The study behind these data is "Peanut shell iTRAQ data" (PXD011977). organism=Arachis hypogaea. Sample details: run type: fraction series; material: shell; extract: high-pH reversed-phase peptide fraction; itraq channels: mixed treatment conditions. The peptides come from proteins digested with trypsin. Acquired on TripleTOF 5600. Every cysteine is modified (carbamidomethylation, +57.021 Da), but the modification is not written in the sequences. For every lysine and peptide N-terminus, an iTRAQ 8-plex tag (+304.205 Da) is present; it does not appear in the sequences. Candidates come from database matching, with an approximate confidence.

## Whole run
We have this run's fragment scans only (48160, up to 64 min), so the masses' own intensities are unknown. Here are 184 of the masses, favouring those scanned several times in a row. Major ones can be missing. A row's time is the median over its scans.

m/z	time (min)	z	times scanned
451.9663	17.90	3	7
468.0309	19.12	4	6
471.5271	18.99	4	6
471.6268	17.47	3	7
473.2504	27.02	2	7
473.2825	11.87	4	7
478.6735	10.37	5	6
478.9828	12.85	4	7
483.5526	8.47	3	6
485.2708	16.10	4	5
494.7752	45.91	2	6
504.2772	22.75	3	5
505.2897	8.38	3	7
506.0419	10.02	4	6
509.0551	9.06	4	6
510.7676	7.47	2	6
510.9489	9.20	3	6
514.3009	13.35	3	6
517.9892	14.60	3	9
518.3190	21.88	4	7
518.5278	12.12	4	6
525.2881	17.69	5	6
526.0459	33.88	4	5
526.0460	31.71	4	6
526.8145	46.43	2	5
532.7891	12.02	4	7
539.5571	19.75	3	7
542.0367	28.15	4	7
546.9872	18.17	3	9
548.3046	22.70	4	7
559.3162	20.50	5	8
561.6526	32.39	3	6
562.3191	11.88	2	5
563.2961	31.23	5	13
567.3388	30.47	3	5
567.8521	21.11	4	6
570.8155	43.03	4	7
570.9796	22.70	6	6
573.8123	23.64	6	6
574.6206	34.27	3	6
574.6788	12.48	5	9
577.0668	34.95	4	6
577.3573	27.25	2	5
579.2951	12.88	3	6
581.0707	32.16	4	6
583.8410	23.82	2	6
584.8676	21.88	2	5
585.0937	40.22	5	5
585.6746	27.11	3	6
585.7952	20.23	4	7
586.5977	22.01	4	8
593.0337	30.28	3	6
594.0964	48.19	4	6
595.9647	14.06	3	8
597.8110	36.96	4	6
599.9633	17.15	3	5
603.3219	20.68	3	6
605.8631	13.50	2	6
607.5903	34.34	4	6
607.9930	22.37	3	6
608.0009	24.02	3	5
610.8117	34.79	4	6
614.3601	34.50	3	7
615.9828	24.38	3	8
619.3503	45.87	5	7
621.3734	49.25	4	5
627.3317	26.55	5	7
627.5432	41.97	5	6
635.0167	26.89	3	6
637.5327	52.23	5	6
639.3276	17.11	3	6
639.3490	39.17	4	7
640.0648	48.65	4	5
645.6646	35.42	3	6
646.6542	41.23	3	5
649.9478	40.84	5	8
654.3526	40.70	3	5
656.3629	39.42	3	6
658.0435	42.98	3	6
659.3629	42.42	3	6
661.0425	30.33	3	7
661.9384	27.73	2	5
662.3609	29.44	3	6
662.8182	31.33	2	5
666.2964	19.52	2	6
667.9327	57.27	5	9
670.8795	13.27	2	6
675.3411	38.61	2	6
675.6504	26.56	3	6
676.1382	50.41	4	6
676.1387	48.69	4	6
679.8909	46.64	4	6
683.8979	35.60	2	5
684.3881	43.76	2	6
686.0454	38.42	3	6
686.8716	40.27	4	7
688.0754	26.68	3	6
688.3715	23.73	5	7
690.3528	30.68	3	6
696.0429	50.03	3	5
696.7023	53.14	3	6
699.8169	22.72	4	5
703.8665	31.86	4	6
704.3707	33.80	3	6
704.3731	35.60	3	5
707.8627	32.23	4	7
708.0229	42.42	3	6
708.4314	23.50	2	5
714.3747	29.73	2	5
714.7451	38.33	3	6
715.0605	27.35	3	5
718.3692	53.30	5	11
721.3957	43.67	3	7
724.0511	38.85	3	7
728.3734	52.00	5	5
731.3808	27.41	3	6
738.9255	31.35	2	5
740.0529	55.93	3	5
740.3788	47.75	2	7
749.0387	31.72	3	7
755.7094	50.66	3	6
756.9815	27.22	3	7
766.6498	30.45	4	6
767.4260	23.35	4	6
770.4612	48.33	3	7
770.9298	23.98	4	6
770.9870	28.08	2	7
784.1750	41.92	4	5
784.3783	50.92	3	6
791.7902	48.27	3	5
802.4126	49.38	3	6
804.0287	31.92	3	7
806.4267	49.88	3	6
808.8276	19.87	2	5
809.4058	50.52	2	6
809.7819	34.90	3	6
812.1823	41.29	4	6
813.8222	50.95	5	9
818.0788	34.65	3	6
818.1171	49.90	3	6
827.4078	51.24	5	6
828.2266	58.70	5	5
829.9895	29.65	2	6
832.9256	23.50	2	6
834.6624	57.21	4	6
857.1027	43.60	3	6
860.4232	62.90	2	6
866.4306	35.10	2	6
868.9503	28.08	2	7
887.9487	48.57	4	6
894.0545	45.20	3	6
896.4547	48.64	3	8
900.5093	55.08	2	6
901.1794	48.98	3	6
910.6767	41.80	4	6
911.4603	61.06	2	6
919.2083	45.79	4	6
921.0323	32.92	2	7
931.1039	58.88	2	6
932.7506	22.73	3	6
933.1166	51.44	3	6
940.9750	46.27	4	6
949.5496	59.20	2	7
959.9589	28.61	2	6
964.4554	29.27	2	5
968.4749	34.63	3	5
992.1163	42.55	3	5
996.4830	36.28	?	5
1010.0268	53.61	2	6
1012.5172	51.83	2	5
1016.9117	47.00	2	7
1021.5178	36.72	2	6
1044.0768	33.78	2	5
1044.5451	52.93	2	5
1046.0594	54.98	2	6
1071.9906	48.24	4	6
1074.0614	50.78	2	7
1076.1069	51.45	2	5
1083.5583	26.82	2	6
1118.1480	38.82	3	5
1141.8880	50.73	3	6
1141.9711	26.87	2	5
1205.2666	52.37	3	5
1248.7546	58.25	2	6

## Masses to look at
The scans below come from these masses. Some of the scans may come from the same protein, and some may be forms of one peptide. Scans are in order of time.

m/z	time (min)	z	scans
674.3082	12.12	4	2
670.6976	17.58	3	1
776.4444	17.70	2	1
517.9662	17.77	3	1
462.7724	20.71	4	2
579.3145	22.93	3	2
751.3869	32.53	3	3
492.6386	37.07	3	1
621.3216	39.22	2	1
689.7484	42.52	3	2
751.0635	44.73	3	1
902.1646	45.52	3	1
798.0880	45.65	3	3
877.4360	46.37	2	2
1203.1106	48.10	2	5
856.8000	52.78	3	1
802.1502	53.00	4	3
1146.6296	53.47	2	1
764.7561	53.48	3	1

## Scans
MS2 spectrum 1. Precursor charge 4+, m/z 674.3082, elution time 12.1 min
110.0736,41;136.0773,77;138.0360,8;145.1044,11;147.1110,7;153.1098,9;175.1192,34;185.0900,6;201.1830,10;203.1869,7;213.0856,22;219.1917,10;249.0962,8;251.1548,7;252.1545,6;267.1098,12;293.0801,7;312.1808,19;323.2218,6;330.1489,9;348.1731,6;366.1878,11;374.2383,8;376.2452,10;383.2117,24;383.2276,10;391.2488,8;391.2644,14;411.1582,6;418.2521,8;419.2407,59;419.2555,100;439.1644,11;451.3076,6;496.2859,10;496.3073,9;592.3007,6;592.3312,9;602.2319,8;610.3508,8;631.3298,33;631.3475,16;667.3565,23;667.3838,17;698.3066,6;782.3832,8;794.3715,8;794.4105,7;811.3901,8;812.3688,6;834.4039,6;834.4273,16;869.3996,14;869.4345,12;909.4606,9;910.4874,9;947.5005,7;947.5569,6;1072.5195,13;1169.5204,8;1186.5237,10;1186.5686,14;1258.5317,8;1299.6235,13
Putative peptide: NPDYYGDEHLDTTSDGNLAHR
Confidence: 0.99
Competing matches: none close
Source protein: GBF-interacting protein 1 N-terminal domain-containing protein (Ahy_B03g061645, A0A444ZRL1)
Peak annotations:
110.07,Imm-H
136.08,Imm-Y
175.12,y1
185.09,internal PD-28
213.09,internal PD
249.10,internal EH-18
267.11,internal EH
312.18,y2
366.19,y3-17
383.21,y3
391.26,a1
419.26,b1
496.31,y4
610.35,y5
631.33,b3
667.36,y6
698.31,b9(2+)
782.38,y7
794.41,b4
812.37,b11(2+)
869.40,y16(2+)
869.43,y8
1169.52,y11-17
1186.52,y11
1258.53,b8
1299.62,y12

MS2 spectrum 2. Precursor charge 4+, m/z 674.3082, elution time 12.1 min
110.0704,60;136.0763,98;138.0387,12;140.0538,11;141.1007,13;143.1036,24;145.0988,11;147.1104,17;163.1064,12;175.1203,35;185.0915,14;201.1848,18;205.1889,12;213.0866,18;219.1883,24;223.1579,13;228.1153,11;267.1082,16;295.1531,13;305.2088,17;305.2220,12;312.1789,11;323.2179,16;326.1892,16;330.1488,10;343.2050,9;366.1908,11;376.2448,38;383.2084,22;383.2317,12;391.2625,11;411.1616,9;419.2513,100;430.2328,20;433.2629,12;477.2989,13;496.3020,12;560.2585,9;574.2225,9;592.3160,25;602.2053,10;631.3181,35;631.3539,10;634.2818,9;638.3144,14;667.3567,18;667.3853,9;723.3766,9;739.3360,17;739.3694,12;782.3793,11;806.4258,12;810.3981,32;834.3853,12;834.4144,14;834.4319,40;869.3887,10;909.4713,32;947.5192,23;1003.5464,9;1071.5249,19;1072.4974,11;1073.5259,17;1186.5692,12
The same precursor as scan 1 and at about the same time. Recurring here: scan 1's b1, y1, y2, y3, y4, y6, y7 and y16(2+).
Putative peptide: NPDYYGDEHLDTTSDGNLAHR
Confidence: 0.99
Competing matches: none close
Source protein: GBF-interacting protein 1 N-terminal domain-containing protein (Ahy_B03g061645, A0A444ZRL1)
Peak annotations:
110.07,Imm-H
136.08,Imm-Y
175.12,y1
295.15,y2-17
305.21,cleaved tag
312.18,y2
366.19,y3-17
383.21,y3
391.26,a1
419.25,b1
496.30,y4
634.28,y17(3+)
667.36,y6
782.38,y7
869.39,y16(2+)
1071.52,y10

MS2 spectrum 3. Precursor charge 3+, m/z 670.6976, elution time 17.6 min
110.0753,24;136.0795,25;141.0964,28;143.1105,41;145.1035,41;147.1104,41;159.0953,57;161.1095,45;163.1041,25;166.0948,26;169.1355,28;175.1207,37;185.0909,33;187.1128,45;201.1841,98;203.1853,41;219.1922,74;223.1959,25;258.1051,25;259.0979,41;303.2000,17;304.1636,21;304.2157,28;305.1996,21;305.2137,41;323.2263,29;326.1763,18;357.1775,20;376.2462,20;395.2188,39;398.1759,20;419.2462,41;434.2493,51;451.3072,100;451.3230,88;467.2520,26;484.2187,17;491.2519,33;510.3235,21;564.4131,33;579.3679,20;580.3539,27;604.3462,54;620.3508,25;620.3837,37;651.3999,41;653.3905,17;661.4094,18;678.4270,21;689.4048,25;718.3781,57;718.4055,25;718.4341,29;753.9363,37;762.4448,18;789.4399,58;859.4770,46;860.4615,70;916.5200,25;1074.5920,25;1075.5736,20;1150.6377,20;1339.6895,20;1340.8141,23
Putative peptide: EGLNAAVDEENIK
Confidence: 0.99
Competing matches: none close
Source protein: Valine--tRNA ligase, mitochondrial (Ahy_A10g047195, A0A445B1V1)
Peak annotations:
305.21,cleaved tag
434.25,b1
451.32,y1
564.41,y2
661.41,y3-17
718.41,b4
789.44,b5
860.46,b6
1074.59,b8
1150.64,y7

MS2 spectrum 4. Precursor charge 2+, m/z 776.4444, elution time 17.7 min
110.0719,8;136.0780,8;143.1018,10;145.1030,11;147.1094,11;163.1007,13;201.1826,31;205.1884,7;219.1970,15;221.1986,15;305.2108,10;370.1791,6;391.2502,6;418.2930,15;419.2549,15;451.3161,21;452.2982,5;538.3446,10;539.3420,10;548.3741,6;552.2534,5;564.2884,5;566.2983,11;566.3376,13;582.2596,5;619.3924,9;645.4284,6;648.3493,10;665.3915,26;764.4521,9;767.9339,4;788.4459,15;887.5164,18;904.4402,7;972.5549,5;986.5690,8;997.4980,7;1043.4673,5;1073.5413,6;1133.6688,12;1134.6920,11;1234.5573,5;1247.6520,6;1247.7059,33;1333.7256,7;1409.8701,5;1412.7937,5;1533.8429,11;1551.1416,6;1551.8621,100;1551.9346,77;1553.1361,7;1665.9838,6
Putative peptide: NFVVSYSK
Confidence: 0.99
Competing matches: none close
Source protein: Uncharacterized protein (Ahy_B01g055043, A0A445AUZ9)
Peak annotations:
136.08,Imm-Y
305.21,cleaved tag
419.25,b1
451.32,y1
538.34,y2
665.39,b3
764.45,b4
767.93,parent-17(2+)
788.45,y4
887.52,y5
986.57,y6
1133.67,y7

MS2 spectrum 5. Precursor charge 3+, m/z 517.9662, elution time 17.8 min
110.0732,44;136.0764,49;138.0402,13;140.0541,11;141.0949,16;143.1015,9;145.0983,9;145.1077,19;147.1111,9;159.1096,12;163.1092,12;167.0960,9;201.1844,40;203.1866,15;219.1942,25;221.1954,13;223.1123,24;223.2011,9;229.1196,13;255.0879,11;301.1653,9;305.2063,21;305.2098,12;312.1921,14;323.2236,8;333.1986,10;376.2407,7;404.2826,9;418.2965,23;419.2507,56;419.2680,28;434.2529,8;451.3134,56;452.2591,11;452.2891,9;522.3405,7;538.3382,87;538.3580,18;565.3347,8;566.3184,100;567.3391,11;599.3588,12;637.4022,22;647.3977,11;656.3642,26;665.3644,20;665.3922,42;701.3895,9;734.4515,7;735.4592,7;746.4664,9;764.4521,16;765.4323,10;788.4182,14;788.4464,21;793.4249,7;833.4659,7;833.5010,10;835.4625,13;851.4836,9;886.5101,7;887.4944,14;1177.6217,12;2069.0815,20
Same neutral mass as scan 4, at another charge and at about the same time. Recurring here: that scan's b1, b3, b4, y1, y2 and y4.
Putative peptide: NFVVSYSK
Confidence: 0.99
Competing matches: none close
Source protein: Uncharacterized protein (Ahy_B01g055043, A0A445AUZ9)
Peak annotations:
136.08,Imm-Y
305.21,cleaved tag
419.25,b1
451.31,y1
538.34,y2
566.32,b2
665.39,b3
764.45,b4
788.45,y4
833.47,b5-18
851.48,b5
887.49,y5

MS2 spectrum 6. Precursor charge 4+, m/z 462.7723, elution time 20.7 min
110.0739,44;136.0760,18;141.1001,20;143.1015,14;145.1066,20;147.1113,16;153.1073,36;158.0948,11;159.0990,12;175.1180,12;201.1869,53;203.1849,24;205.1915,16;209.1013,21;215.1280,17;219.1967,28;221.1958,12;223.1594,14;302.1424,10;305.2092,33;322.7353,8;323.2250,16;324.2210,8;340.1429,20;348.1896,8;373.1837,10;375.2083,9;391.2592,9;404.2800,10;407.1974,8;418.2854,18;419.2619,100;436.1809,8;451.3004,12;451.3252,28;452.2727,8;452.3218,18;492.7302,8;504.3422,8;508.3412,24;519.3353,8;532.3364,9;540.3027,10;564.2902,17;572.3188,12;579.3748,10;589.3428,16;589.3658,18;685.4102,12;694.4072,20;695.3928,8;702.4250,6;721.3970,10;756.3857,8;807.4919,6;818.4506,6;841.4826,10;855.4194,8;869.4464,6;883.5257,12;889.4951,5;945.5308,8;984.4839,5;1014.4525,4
Putative peptide: NIGIMAHIDAGK
Confidence: 0.90
Competing matches: none close
Source protein: Elongation factor G, chloroplastic (Ahy_B01g053859, A0A445ASQ8)
Peak annotations:
110.07,Imm-H
340.14,internal MAH
391.26,a1
419.26,b1
451.33,y1
504.34,a2
508.34,y2
532.34,b2
579.37,y3
589.37,b3
685.41,b4-17
694.41,y4
807.49,y5

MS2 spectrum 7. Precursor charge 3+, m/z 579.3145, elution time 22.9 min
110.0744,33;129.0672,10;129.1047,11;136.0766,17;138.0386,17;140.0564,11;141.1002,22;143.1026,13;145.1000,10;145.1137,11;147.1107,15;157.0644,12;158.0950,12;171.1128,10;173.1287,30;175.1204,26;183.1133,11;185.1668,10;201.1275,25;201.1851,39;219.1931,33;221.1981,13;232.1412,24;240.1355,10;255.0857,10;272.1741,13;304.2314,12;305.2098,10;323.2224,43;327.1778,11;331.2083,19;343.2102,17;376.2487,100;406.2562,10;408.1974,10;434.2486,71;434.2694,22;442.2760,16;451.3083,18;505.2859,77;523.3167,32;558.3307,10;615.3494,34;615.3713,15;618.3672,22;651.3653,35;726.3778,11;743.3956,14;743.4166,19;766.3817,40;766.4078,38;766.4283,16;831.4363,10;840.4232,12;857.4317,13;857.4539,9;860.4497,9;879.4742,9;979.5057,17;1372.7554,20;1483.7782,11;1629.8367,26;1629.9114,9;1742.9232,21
Putative peptide: AFQDLNQGNIVGR
Confidence: 0.99
Competing matches: none close
Source protein: Enoyl reductase (ER) domain-containing protein (Ahy_A03g012282, A0A445DSZ0)
Peak annotations:
158.10,y1-17
175.12,y1
232.14,y2
305.21,cleaved tag
331.21,y3
376.25,b1
523.32,b2
558.33,y5
615.35,y6
651.37,b3
726.38,y7-17
743.42,y7
766.41,b4
840.42,y8-17
857.45,y8
879.47,b5

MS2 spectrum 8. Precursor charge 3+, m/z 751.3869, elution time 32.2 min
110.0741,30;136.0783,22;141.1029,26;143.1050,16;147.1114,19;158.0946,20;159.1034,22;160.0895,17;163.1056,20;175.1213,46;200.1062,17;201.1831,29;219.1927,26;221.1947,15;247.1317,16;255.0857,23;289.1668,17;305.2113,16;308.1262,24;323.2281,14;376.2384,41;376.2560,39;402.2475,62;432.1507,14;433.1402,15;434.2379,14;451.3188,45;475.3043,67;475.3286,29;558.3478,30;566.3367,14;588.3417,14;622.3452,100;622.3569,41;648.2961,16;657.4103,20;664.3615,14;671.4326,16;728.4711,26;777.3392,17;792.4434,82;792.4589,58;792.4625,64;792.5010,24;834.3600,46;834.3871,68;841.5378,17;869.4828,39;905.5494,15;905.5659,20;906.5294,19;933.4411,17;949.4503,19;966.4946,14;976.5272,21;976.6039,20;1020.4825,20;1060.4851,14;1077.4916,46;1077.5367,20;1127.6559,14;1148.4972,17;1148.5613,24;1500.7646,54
Putative peptide: AVM[Oxidation]IGLAQAGSVGEMDINR
Confidence: 0.99
Competing matches: none close
Source protein: Enoyl reductase (ER) domain-containing protein (Ahy_A03g012282, A0A445DSZ0)
Peak annotations:
158.09,y1-17
175.12,y1
289.17,y2
376.26,b1
402.25,y3
433.14,internal GEMD
475.33,b2
622.36,b3
792.46,b5
834.39,y7
905.55,b6
933.44,y8
976.60,b7
1020.48,y9
1060.49,y10-17
1077.49,y10
1148.56,y11

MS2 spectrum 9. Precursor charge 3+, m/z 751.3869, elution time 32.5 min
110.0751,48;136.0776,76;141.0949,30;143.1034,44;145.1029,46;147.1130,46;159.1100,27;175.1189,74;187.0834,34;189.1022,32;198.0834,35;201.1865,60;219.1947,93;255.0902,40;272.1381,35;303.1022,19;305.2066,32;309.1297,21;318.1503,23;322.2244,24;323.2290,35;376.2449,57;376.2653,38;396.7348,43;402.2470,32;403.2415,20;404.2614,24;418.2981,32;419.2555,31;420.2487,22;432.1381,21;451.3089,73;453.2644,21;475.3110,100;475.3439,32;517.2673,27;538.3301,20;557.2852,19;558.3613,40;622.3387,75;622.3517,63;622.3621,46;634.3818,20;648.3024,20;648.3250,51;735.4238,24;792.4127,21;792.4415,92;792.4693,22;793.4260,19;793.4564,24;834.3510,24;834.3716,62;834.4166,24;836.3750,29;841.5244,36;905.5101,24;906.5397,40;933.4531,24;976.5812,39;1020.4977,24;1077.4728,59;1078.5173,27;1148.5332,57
Same precursor as scan 8 and at about the same time. The peaks in common include that scan's b3, b5, y1, y3, y7, y8 and y9.
Putative peptide: AVM[Oxidation]IGLAQAGSVGEMDINR
Confidence: 0.99
Competing matches: none close
Source protein: Enoyl reductase (ER) domain-containing protein (Ahy_A03g012282, A0A445DSZ0)
Peak annotations:
175.12,y1
272.14,y2-17
376.24,b1
402.25,y3
475.31,b2
517.27,y4
622.35,b3
648.30,y5
735.42,b4
792.47,b5
834.37,y7
933.45,y8
976.58,b7
1020.50,y9
1148.53,y11

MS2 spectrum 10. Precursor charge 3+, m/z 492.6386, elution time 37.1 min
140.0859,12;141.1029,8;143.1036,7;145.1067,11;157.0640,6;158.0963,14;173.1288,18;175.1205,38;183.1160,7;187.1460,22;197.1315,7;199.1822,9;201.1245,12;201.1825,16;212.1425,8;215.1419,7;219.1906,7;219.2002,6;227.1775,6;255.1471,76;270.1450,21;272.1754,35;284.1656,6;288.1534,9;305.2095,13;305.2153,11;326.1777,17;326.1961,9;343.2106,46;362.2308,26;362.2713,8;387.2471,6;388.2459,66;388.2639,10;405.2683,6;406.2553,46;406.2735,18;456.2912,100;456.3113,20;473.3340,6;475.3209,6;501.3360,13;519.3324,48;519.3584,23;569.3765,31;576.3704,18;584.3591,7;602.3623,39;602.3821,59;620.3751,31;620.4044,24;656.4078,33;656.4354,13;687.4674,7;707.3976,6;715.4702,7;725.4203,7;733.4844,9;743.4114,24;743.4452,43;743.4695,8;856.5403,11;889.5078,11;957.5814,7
Putative peptide: TITLSSLIAPR
Confidence: 0.65
Competing matches: TLTLSSLIAPR - 0.35
The I/L forms fit the peaks equally well.
Source protein: Ribonuclease (Ahy_A08g041069, A0A445C1J4)
Peak annotations for the leading candidate:
158.10,y1-17
173.13,internal LS-28
175.12,y1
183.12,internal LS-18
187.15,internal IT-28
197.13,internal IT-18
199.18,internal LI-28
201.12,internal LS
215.14,internal IT
227.18,internal LI
255.15,y2-17
272.18,y2
305.22,cleaved tag
326.18,y3-17
343.21,y3
406.26,b1
456.29,y4
501.34,b2-18
519.36,b2
569.38,y5
602.38,b3-18
620.40,b3
656.41,y6
715.47,b4-18
725.42,y7-18
733.48,b4
743.45,y7
856.54,y8
957.58,y9

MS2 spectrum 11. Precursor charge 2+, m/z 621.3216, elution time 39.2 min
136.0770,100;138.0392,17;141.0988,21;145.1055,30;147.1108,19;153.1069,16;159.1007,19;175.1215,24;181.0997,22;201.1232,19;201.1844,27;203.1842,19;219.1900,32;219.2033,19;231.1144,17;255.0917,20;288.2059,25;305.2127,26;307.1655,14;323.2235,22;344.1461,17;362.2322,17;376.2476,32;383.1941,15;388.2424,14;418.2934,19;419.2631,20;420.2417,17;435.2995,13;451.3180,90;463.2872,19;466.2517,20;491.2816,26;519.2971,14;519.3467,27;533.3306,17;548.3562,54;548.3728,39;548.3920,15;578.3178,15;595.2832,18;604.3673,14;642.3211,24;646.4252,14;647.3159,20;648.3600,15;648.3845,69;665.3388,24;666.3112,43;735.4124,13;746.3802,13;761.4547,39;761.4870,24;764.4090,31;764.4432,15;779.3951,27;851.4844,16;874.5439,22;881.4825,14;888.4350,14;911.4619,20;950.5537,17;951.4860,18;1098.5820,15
Putative peptide: unknown

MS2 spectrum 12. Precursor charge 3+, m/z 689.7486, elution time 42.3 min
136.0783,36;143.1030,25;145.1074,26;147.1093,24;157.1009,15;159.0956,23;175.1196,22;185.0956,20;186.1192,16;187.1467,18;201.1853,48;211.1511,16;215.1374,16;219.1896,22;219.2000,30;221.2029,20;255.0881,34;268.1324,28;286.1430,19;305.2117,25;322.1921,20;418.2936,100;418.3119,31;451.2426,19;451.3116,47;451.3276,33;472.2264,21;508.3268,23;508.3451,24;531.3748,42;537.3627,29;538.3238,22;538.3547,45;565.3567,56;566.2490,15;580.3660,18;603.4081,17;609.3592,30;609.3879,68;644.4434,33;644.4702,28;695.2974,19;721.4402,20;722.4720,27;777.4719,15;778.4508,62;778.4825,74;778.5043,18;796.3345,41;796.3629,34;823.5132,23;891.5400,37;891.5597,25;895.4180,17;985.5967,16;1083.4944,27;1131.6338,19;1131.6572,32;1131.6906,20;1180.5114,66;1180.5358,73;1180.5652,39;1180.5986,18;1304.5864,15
Putative peptide: LLLEETAGLTIASK
Confidence: 0.99
Competing matches: none close
Source protein: Valine--tRNA ligase, mitochondrial (Ahy_A10g047195, A0A445B1V1)
Peak annotations:
305.21,cleaved tag
418.29,b1
451.31,y1
531.37,b2
538.35,y2
609.39,y3
644.47,b3
722.47,y4
823.51,y5
985.60,b6-18
1131.66,b8

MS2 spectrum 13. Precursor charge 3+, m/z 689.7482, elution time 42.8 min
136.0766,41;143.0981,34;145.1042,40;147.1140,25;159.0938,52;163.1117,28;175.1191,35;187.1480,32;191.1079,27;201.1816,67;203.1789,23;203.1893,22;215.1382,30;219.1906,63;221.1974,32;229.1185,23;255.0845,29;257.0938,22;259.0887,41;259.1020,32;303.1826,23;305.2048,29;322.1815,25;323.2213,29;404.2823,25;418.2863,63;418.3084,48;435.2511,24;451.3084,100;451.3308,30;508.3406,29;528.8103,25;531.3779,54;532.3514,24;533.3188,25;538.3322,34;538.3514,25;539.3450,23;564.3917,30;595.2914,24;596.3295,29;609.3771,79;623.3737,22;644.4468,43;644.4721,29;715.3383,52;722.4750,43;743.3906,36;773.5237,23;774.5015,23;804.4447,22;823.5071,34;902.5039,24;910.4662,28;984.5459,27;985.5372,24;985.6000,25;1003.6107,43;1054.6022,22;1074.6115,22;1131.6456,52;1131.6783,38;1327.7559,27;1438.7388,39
The same precursor as scan 12 and at about the same time. Recurring here: scan 12's b2, b3, b8, y2, y3, y4 and y5.
Putative peptide: LLLEETAGLTIASK
Confidence: 0.99
Competing matches: none close
Source protein: Valine--tRNA ligase, mitochondrial (Ahy_A10g047195, A0A445B1V1)
Peak annotations:
531.38,b2
538.35,y2
609.38,y3
644.47,b3
722.48,y4
823.51,y5
985.60,b6-18
1003.61,b6
1131.65,b8
1327.76,b10-18

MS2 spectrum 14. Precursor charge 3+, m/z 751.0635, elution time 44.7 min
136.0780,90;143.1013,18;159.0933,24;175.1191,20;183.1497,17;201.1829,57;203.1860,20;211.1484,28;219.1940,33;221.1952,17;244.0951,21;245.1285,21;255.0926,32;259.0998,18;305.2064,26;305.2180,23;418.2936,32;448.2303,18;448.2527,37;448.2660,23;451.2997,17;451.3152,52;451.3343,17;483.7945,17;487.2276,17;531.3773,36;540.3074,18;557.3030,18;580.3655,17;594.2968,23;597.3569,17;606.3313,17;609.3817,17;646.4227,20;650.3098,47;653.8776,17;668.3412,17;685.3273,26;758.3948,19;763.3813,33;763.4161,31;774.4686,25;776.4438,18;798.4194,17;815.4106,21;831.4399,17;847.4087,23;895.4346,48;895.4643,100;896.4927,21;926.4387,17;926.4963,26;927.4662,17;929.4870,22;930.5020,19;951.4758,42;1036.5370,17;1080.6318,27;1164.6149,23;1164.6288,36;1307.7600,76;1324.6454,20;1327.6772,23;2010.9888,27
Putative peptide: none found

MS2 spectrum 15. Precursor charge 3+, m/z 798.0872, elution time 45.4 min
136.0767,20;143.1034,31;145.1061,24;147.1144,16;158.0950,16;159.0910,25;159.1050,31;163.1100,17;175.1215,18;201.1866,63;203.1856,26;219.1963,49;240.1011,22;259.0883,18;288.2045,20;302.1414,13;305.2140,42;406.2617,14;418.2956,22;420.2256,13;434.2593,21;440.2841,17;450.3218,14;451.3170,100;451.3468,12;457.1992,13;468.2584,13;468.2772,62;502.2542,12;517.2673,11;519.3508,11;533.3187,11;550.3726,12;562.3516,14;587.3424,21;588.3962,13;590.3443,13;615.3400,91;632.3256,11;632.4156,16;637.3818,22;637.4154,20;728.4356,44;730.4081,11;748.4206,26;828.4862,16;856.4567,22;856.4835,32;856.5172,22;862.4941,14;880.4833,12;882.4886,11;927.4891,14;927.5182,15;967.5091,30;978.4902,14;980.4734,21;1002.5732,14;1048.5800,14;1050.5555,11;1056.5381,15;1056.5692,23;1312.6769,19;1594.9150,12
Putative peptide: YFLQAEQQLSDQWK
Confidence: 0.99
Competing matches: none close
Source protein: Xaa-Pro aminopeptidase P (Ahy_B05g079414, A0A444Z9S5)
Peak annotations:
136.08,Imm-Y
159.09,Imm-W
305.21,cleaved tag
440.28,a1
451.32,y1
457.20,internal QAEQ
468.28,b1
587.34,a2
615.34,b2
728.44,b3
748.42,y3-17
828.49,a4
856.48,b4
880.48,y4
927.52,b5
967.51,y5
1056.57,b6
1312.68,b8

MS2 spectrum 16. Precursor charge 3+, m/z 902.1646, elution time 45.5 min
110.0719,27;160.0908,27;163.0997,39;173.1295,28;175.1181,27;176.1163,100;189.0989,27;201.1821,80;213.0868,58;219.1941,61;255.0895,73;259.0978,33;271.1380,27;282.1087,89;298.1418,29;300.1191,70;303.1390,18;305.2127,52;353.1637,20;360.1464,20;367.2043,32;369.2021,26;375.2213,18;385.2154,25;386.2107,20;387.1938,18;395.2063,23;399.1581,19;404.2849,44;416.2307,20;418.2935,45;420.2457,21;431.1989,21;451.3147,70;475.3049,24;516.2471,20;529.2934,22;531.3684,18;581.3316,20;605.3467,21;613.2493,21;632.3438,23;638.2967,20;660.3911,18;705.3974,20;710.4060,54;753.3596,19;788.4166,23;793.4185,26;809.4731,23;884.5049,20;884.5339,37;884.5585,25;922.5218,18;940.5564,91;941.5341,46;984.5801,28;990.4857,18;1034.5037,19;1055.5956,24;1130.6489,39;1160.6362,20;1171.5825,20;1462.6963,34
Putative peptide: not identified

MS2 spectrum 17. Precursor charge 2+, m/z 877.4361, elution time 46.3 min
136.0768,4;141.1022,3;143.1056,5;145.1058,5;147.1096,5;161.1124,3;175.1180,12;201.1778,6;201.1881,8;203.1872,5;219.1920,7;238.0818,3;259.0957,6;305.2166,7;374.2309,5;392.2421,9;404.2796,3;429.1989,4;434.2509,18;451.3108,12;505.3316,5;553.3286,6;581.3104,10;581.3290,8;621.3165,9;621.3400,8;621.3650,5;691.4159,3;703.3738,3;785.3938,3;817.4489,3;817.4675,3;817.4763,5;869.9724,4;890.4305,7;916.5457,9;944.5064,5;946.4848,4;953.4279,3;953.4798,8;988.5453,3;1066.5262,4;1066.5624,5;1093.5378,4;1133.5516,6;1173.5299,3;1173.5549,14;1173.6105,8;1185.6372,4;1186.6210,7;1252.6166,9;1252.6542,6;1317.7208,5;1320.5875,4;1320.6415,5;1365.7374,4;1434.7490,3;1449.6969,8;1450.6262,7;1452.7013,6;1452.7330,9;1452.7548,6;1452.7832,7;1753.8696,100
Putative peptide: EFPWGPDGLFER
Confidence: 0.90
Competing matches: none close
Source protein: Cytochrome c oxidase subunit 6a (Ahy_A01g003272, A0A445ESJ1)
Peak annotations:
175.12,y1
434.25,b1
553.33,a2
581.33,b2
621.34,y5
890.43,y8
1133.55,b7
1173.55,y10
1320.64,y11
1753.87,parent

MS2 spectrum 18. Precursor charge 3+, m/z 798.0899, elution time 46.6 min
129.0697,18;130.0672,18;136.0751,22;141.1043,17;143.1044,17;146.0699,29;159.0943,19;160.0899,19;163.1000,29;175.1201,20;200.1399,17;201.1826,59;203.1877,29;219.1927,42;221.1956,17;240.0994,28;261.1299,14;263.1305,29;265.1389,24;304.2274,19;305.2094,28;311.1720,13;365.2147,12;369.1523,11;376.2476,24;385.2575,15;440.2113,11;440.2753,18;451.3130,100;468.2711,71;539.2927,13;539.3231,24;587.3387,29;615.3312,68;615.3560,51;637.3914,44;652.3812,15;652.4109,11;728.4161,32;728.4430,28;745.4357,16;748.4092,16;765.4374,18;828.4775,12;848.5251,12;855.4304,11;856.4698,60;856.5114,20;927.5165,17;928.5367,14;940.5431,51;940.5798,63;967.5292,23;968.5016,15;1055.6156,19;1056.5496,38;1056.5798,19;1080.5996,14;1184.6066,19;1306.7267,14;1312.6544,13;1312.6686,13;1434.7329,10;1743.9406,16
The same precursor as scan 15. Recurring here: that scan's b1, b4, b5, b6, b8, y1 and y5.
Putative peptide: YFLQAEQQLSDQWK
Confidence: 0.99
Competing matches: none close
Source protein: Xaa-Pro aminopeptidase P (Ahy_B05g079414, A0A444Z9S5)
Peak annotations:
136.08,Imm-Y
159.09,Imm-W
305.21,cleaved tag
440.28,a1
451.31,y1
468.27,b1
587.34,a2
615.36,b2
637.39,y2
728.42,b3
748.41,y3-17
765.44,y3
856.47,b4
927.52,b5
967.53,y5
1056.58,b6
1080.60,y6
1184.61,b7
1312.67,b8

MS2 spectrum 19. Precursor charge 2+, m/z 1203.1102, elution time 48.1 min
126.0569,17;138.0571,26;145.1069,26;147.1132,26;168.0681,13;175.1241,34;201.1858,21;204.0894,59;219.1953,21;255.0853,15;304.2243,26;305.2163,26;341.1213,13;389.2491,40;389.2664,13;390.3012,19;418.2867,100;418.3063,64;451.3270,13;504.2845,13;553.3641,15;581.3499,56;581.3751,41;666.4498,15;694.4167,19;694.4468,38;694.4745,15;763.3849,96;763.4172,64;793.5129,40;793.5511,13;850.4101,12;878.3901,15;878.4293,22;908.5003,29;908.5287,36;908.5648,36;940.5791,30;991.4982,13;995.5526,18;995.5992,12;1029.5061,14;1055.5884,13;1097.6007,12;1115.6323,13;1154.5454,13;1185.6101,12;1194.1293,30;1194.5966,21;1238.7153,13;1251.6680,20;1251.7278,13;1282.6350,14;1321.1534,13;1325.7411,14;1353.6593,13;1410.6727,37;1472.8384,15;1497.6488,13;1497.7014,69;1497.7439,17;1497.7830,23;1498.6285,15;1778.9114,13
Putative peptide: IYLVDSGAQYLDGTTDITR
Confidence: 0.99
Competing matches: none close
Source protein: Xaa-Pro aminopeptidase P (Ahy_B05g079414, A0A444Z9S5)
Peak annotations:
389.25,y3
390.30,a1
418.29,b1
504.28,y4
553.36,a2
581.35,b2
666.45,a3
694.45,b3
763.38,y7
793.51,b4
878.43,y8
908.53,b5
991.50,y9
995.55,b6
1154.55,y10
1194.13,parent-18(2+)
1194.60,parent-17(2+)
1251.67,b9
1282.64,y11
1353.66,y12
1410.67,y13
1497.70,y14

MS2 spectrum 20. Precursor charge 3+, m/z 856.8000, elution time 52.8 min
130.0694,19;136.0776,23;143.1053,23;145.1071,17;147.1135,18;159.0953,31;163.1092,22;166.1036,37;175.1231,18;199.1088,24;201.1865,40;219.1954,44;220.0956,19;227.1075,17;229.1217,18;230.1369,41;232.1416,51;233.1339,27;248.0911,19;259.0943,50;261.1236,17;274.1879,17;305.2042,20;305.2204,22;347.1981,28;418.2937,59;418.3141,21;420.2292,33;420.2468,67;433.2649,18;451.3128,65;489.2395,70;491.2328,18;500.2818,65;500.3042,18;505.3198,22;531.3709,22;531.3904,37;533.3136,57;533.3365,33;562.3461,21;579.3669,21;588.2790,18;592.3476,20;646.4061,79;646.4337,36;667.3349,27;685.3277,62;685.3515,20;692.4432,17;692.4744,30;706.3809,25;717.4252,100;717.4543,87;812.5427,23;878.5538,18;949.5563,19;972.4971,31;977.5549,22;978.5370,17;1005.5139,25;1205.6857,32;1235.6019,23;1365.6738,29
Putative peptide: DILAPYLDVAEN[Deamidated]AWLQK
Confidence: 0.60
Competing matches: DILAPYLDVAENAWLQK as its M+1 isotope - 0.30
The extra dalton could be deamidation or an isotope peak.
Source protein: Xaa-Pro aminopeptidase P (Ahy_B05g079414, A0A444Z9S5)
Peak annotations for the leading candidate:
136.08,Imm-Y
420.25,b1
451.31,y1
489.24,internal PYLD
505.32,a2
533.31,b2
562.35,y2-17
579.37,y2
646.41,b3
692.47,y3
717.45,b4
878.55,y4
977.55,b6
1205.69,b8

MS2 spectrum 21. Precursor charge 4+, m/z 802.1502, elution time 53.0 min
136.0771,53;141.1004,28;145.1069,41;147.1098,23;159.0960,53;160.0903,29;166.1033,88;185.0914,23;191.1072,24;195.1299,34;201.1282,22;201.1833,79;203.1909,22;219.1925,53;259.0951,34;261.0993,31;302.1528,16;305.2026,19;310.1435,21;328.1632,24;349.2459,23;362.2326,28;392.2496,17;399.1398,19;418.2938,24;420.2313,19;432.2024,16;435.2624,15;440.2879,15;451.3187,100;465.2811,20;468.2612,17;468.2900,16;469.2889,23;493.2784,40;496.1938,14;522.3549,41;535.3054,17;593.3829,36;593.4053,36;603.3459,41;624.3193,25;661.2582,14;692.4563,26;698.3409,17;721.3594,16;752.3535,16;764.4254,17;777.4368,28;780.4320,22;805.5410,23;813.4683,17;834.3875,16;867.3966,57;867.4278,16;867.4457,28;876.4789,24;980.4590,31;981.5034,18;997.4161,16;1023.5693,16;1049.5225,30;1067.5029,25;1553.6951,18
Putative peptide: GMMQDLSWDNAAQQYEEVLVAAK
Confidence: 0.99
Competing matches: none close
Source protein: starch synthase (Ahy_B10g105501, A0A444X849)
Peak annotations:
136.08,Imm-Y
362.23,b1
451.32,y1
465.28,a2
493.28,b2
522.35,y2
593.38,y3
624.32,b3
692.46,y4
805.54,y5
867.40,b5
1049.52,b7-18
1067.50,b7
1553.70,b11

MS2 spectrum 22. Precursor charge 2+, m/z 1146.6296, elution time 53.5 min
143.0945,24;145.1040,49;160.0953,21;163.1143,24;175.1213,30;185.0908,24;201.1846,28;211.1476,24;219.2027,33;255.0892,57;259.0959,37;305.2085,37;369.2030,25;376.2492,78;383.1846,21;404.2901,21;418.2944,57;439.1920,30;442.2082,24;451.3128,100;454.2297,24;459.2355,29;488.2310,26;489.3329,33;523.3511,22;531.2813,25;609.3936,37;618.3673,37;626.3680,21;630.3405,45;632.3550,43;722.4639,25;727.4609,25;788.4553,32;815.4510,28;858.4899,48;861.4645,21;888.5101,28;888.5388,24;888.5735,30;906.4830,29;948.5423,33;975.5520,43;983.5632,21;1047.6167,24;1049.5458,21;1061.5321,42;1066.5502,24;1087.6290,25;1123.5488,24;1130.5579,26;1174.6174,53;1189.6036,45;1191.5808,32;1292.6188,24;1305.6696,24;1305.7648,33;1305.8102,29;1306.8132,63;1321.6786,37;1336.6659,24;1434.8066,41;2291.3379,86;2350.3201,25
Putative peptide: AIEENEALFLMLYK
Confidence: 0.99
Competing matches: none close
Source protein: Nuclear cap-binding protein subunit 1 (Ahy_A06g029507, A0A445CTD5)
Peak annotations:
305.21,cleaved tag
376.25,b1
451.31,y1
489.33,b2
618.37,b3
727.46,y3
858.49,y4
861.46,b5
1061.53,b7
1174.62,b8
1321.68,b9
1434.81,b10

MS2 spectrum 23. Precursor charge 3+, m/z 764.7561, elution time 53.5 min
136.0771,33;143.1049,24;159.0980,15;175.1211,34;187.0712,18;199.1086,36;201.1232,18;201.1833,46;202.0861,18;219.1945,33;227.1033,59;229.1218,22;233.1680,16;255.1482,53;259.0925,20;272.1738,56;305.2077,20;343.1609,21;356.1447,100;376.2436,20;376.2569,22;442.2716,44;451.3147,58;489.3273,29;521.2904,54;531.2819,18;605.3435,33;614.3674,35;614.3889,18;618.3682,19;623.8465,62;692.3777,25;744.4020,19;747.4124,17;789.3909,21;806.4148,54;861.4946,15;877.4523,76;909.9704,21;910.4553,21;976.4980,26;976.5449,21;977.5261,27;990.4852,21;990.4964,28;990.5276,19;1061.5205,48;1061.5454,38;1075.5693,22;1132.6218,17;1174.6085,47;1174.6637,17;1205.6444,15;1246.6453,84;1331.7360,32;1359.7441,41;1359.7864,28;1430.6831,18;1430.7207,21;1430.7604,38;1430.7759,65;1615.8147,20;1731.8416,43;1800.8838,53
The same neutral mass as scan 22, in a different charge state and at about the same time. Recurring here: scan 22's b1, b2, b3, b7, b8 and y1.
Putative peptide: AIEENEALFLMLYK
Confidence: 0.90
Competing matches: none close
Source protein: Nuclear cap-binding protein subunit 1 (Ahy_A06g029507, A0A445CTD5)
Peak annotations:
136.08,Imm-Y
305.21,cleaved tag
376.24,b1
451.31,y1
489.33,b2
614.39,y2
618.37,b3
747.41,b4
990.50,b6
1061.55,b7
1174.61,b8

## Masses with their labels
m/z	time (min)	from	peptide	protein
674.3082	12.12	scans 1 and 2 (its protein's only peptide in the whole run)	NPDYYGDEHLDTTSDGNLAHR	GBF-interacting protein 1 N-terminal domain-containing protein (A0A444ZRL1) (rests on one peptide)
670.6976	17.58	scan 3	EGLNAAVDEENIK	Valine--tRNA ligase, mitochondrial (A0A445B1V1)
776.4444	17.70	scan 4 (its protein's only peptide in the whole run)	NFVVSYSK	Uncharacterized protein (A0A445AUZ9) (rests on one peptide)
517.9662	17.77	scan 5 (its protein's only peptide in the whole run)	NFVVSYSK	Uncharacterized protein (A0A445AUZ9) (rests on one peptide)
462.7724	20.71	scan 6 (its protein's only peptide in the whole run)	NIGIMAHIDAGK	Elongation factor G, chloroplastic (A0A445ASQ8) (rests on one peptide)
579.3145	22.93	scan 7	AFQDLNQGNIVGR	Enoyl reductase (ER) domain-containing protein (A0A445DSZ0)
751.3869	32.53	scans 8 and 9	AVM[Oxidation]IGLAQAGSVGEMDINR	Enoyl reductase (ER) domain-containing protein (A0A445DSZ0)
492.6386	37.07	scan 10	TITLSSLIAPR (I or L uncertain)	Ribonuclease (A0A445C1J4)
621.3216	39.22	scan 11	no label	-
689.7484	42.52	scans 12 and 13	LLLEETAGLTIASK	Valine--tRNA ligase, mitochondrial (A0A445B1V1)
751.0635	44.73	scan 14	no label	-
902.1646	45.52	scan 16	no label	-
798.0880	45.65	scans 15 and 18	YFLQAEQQLSDQWK	Xaa-Pro aminopeptidase P (A0A444Z9S5)
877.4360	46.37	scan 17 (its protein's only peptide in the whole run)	EFPWGPDGLFER	Cytochrome c oxidase subunit 6a (A0A445ESJ1) (rests on one peptide)
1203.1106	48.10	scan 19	IYLVDSGAQYLDGTTDITR	Xaa-Pro aminopeptidase P (A0A444Z9S5)
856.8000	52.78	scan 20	DILAPYLDVAEN[Deamidated]AWLQK (uncertain)	Xaa-Pro aminopeptidase P (A0A444Z9S5)
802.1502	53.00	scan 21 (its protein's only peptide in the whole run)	GMMQDLSWDNAAQQYEEVLVAAK	starch synthase (A0A444X849) (rests on one peptide)
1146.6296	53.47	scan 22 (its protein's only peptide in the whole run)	AIEENEALFLMLYK	Nuclear cap-binding protein subunit 1 (A0A445CTD5) (rests on one peptide)
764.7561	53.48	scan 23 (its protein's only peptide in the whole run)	AIEENEALFLMLYK	Nuclear cap-binding protein subunit 1 (A0A445CTD5) (rests on one peptide)

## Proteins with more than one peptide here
- Scans 3, 12 and 13: 2 peptides of Valine--tRNA ligase, mitochondrial (Ahy_A10g047195, A0A445B1V1). These scans cover residues 474-486 and 1034-1047 of its 1047 residues.
- Scans 7, 8 and 9: 2 peptides of Enoyl reductase (ER) domain-containing protein (Ahy_A03g012282, A0A445DSZ0). These scans cover residues 344-362 and 412-424 of its 430 residues.
- Scans 15, 18, 19 and 20: 3 peptides of Xaa-Pro aminopeptidase P (Ahy_B05g079414, A0A444Z9S5). These scans cover residues 70-83, 452-470 and 656-672 of its 679 residues.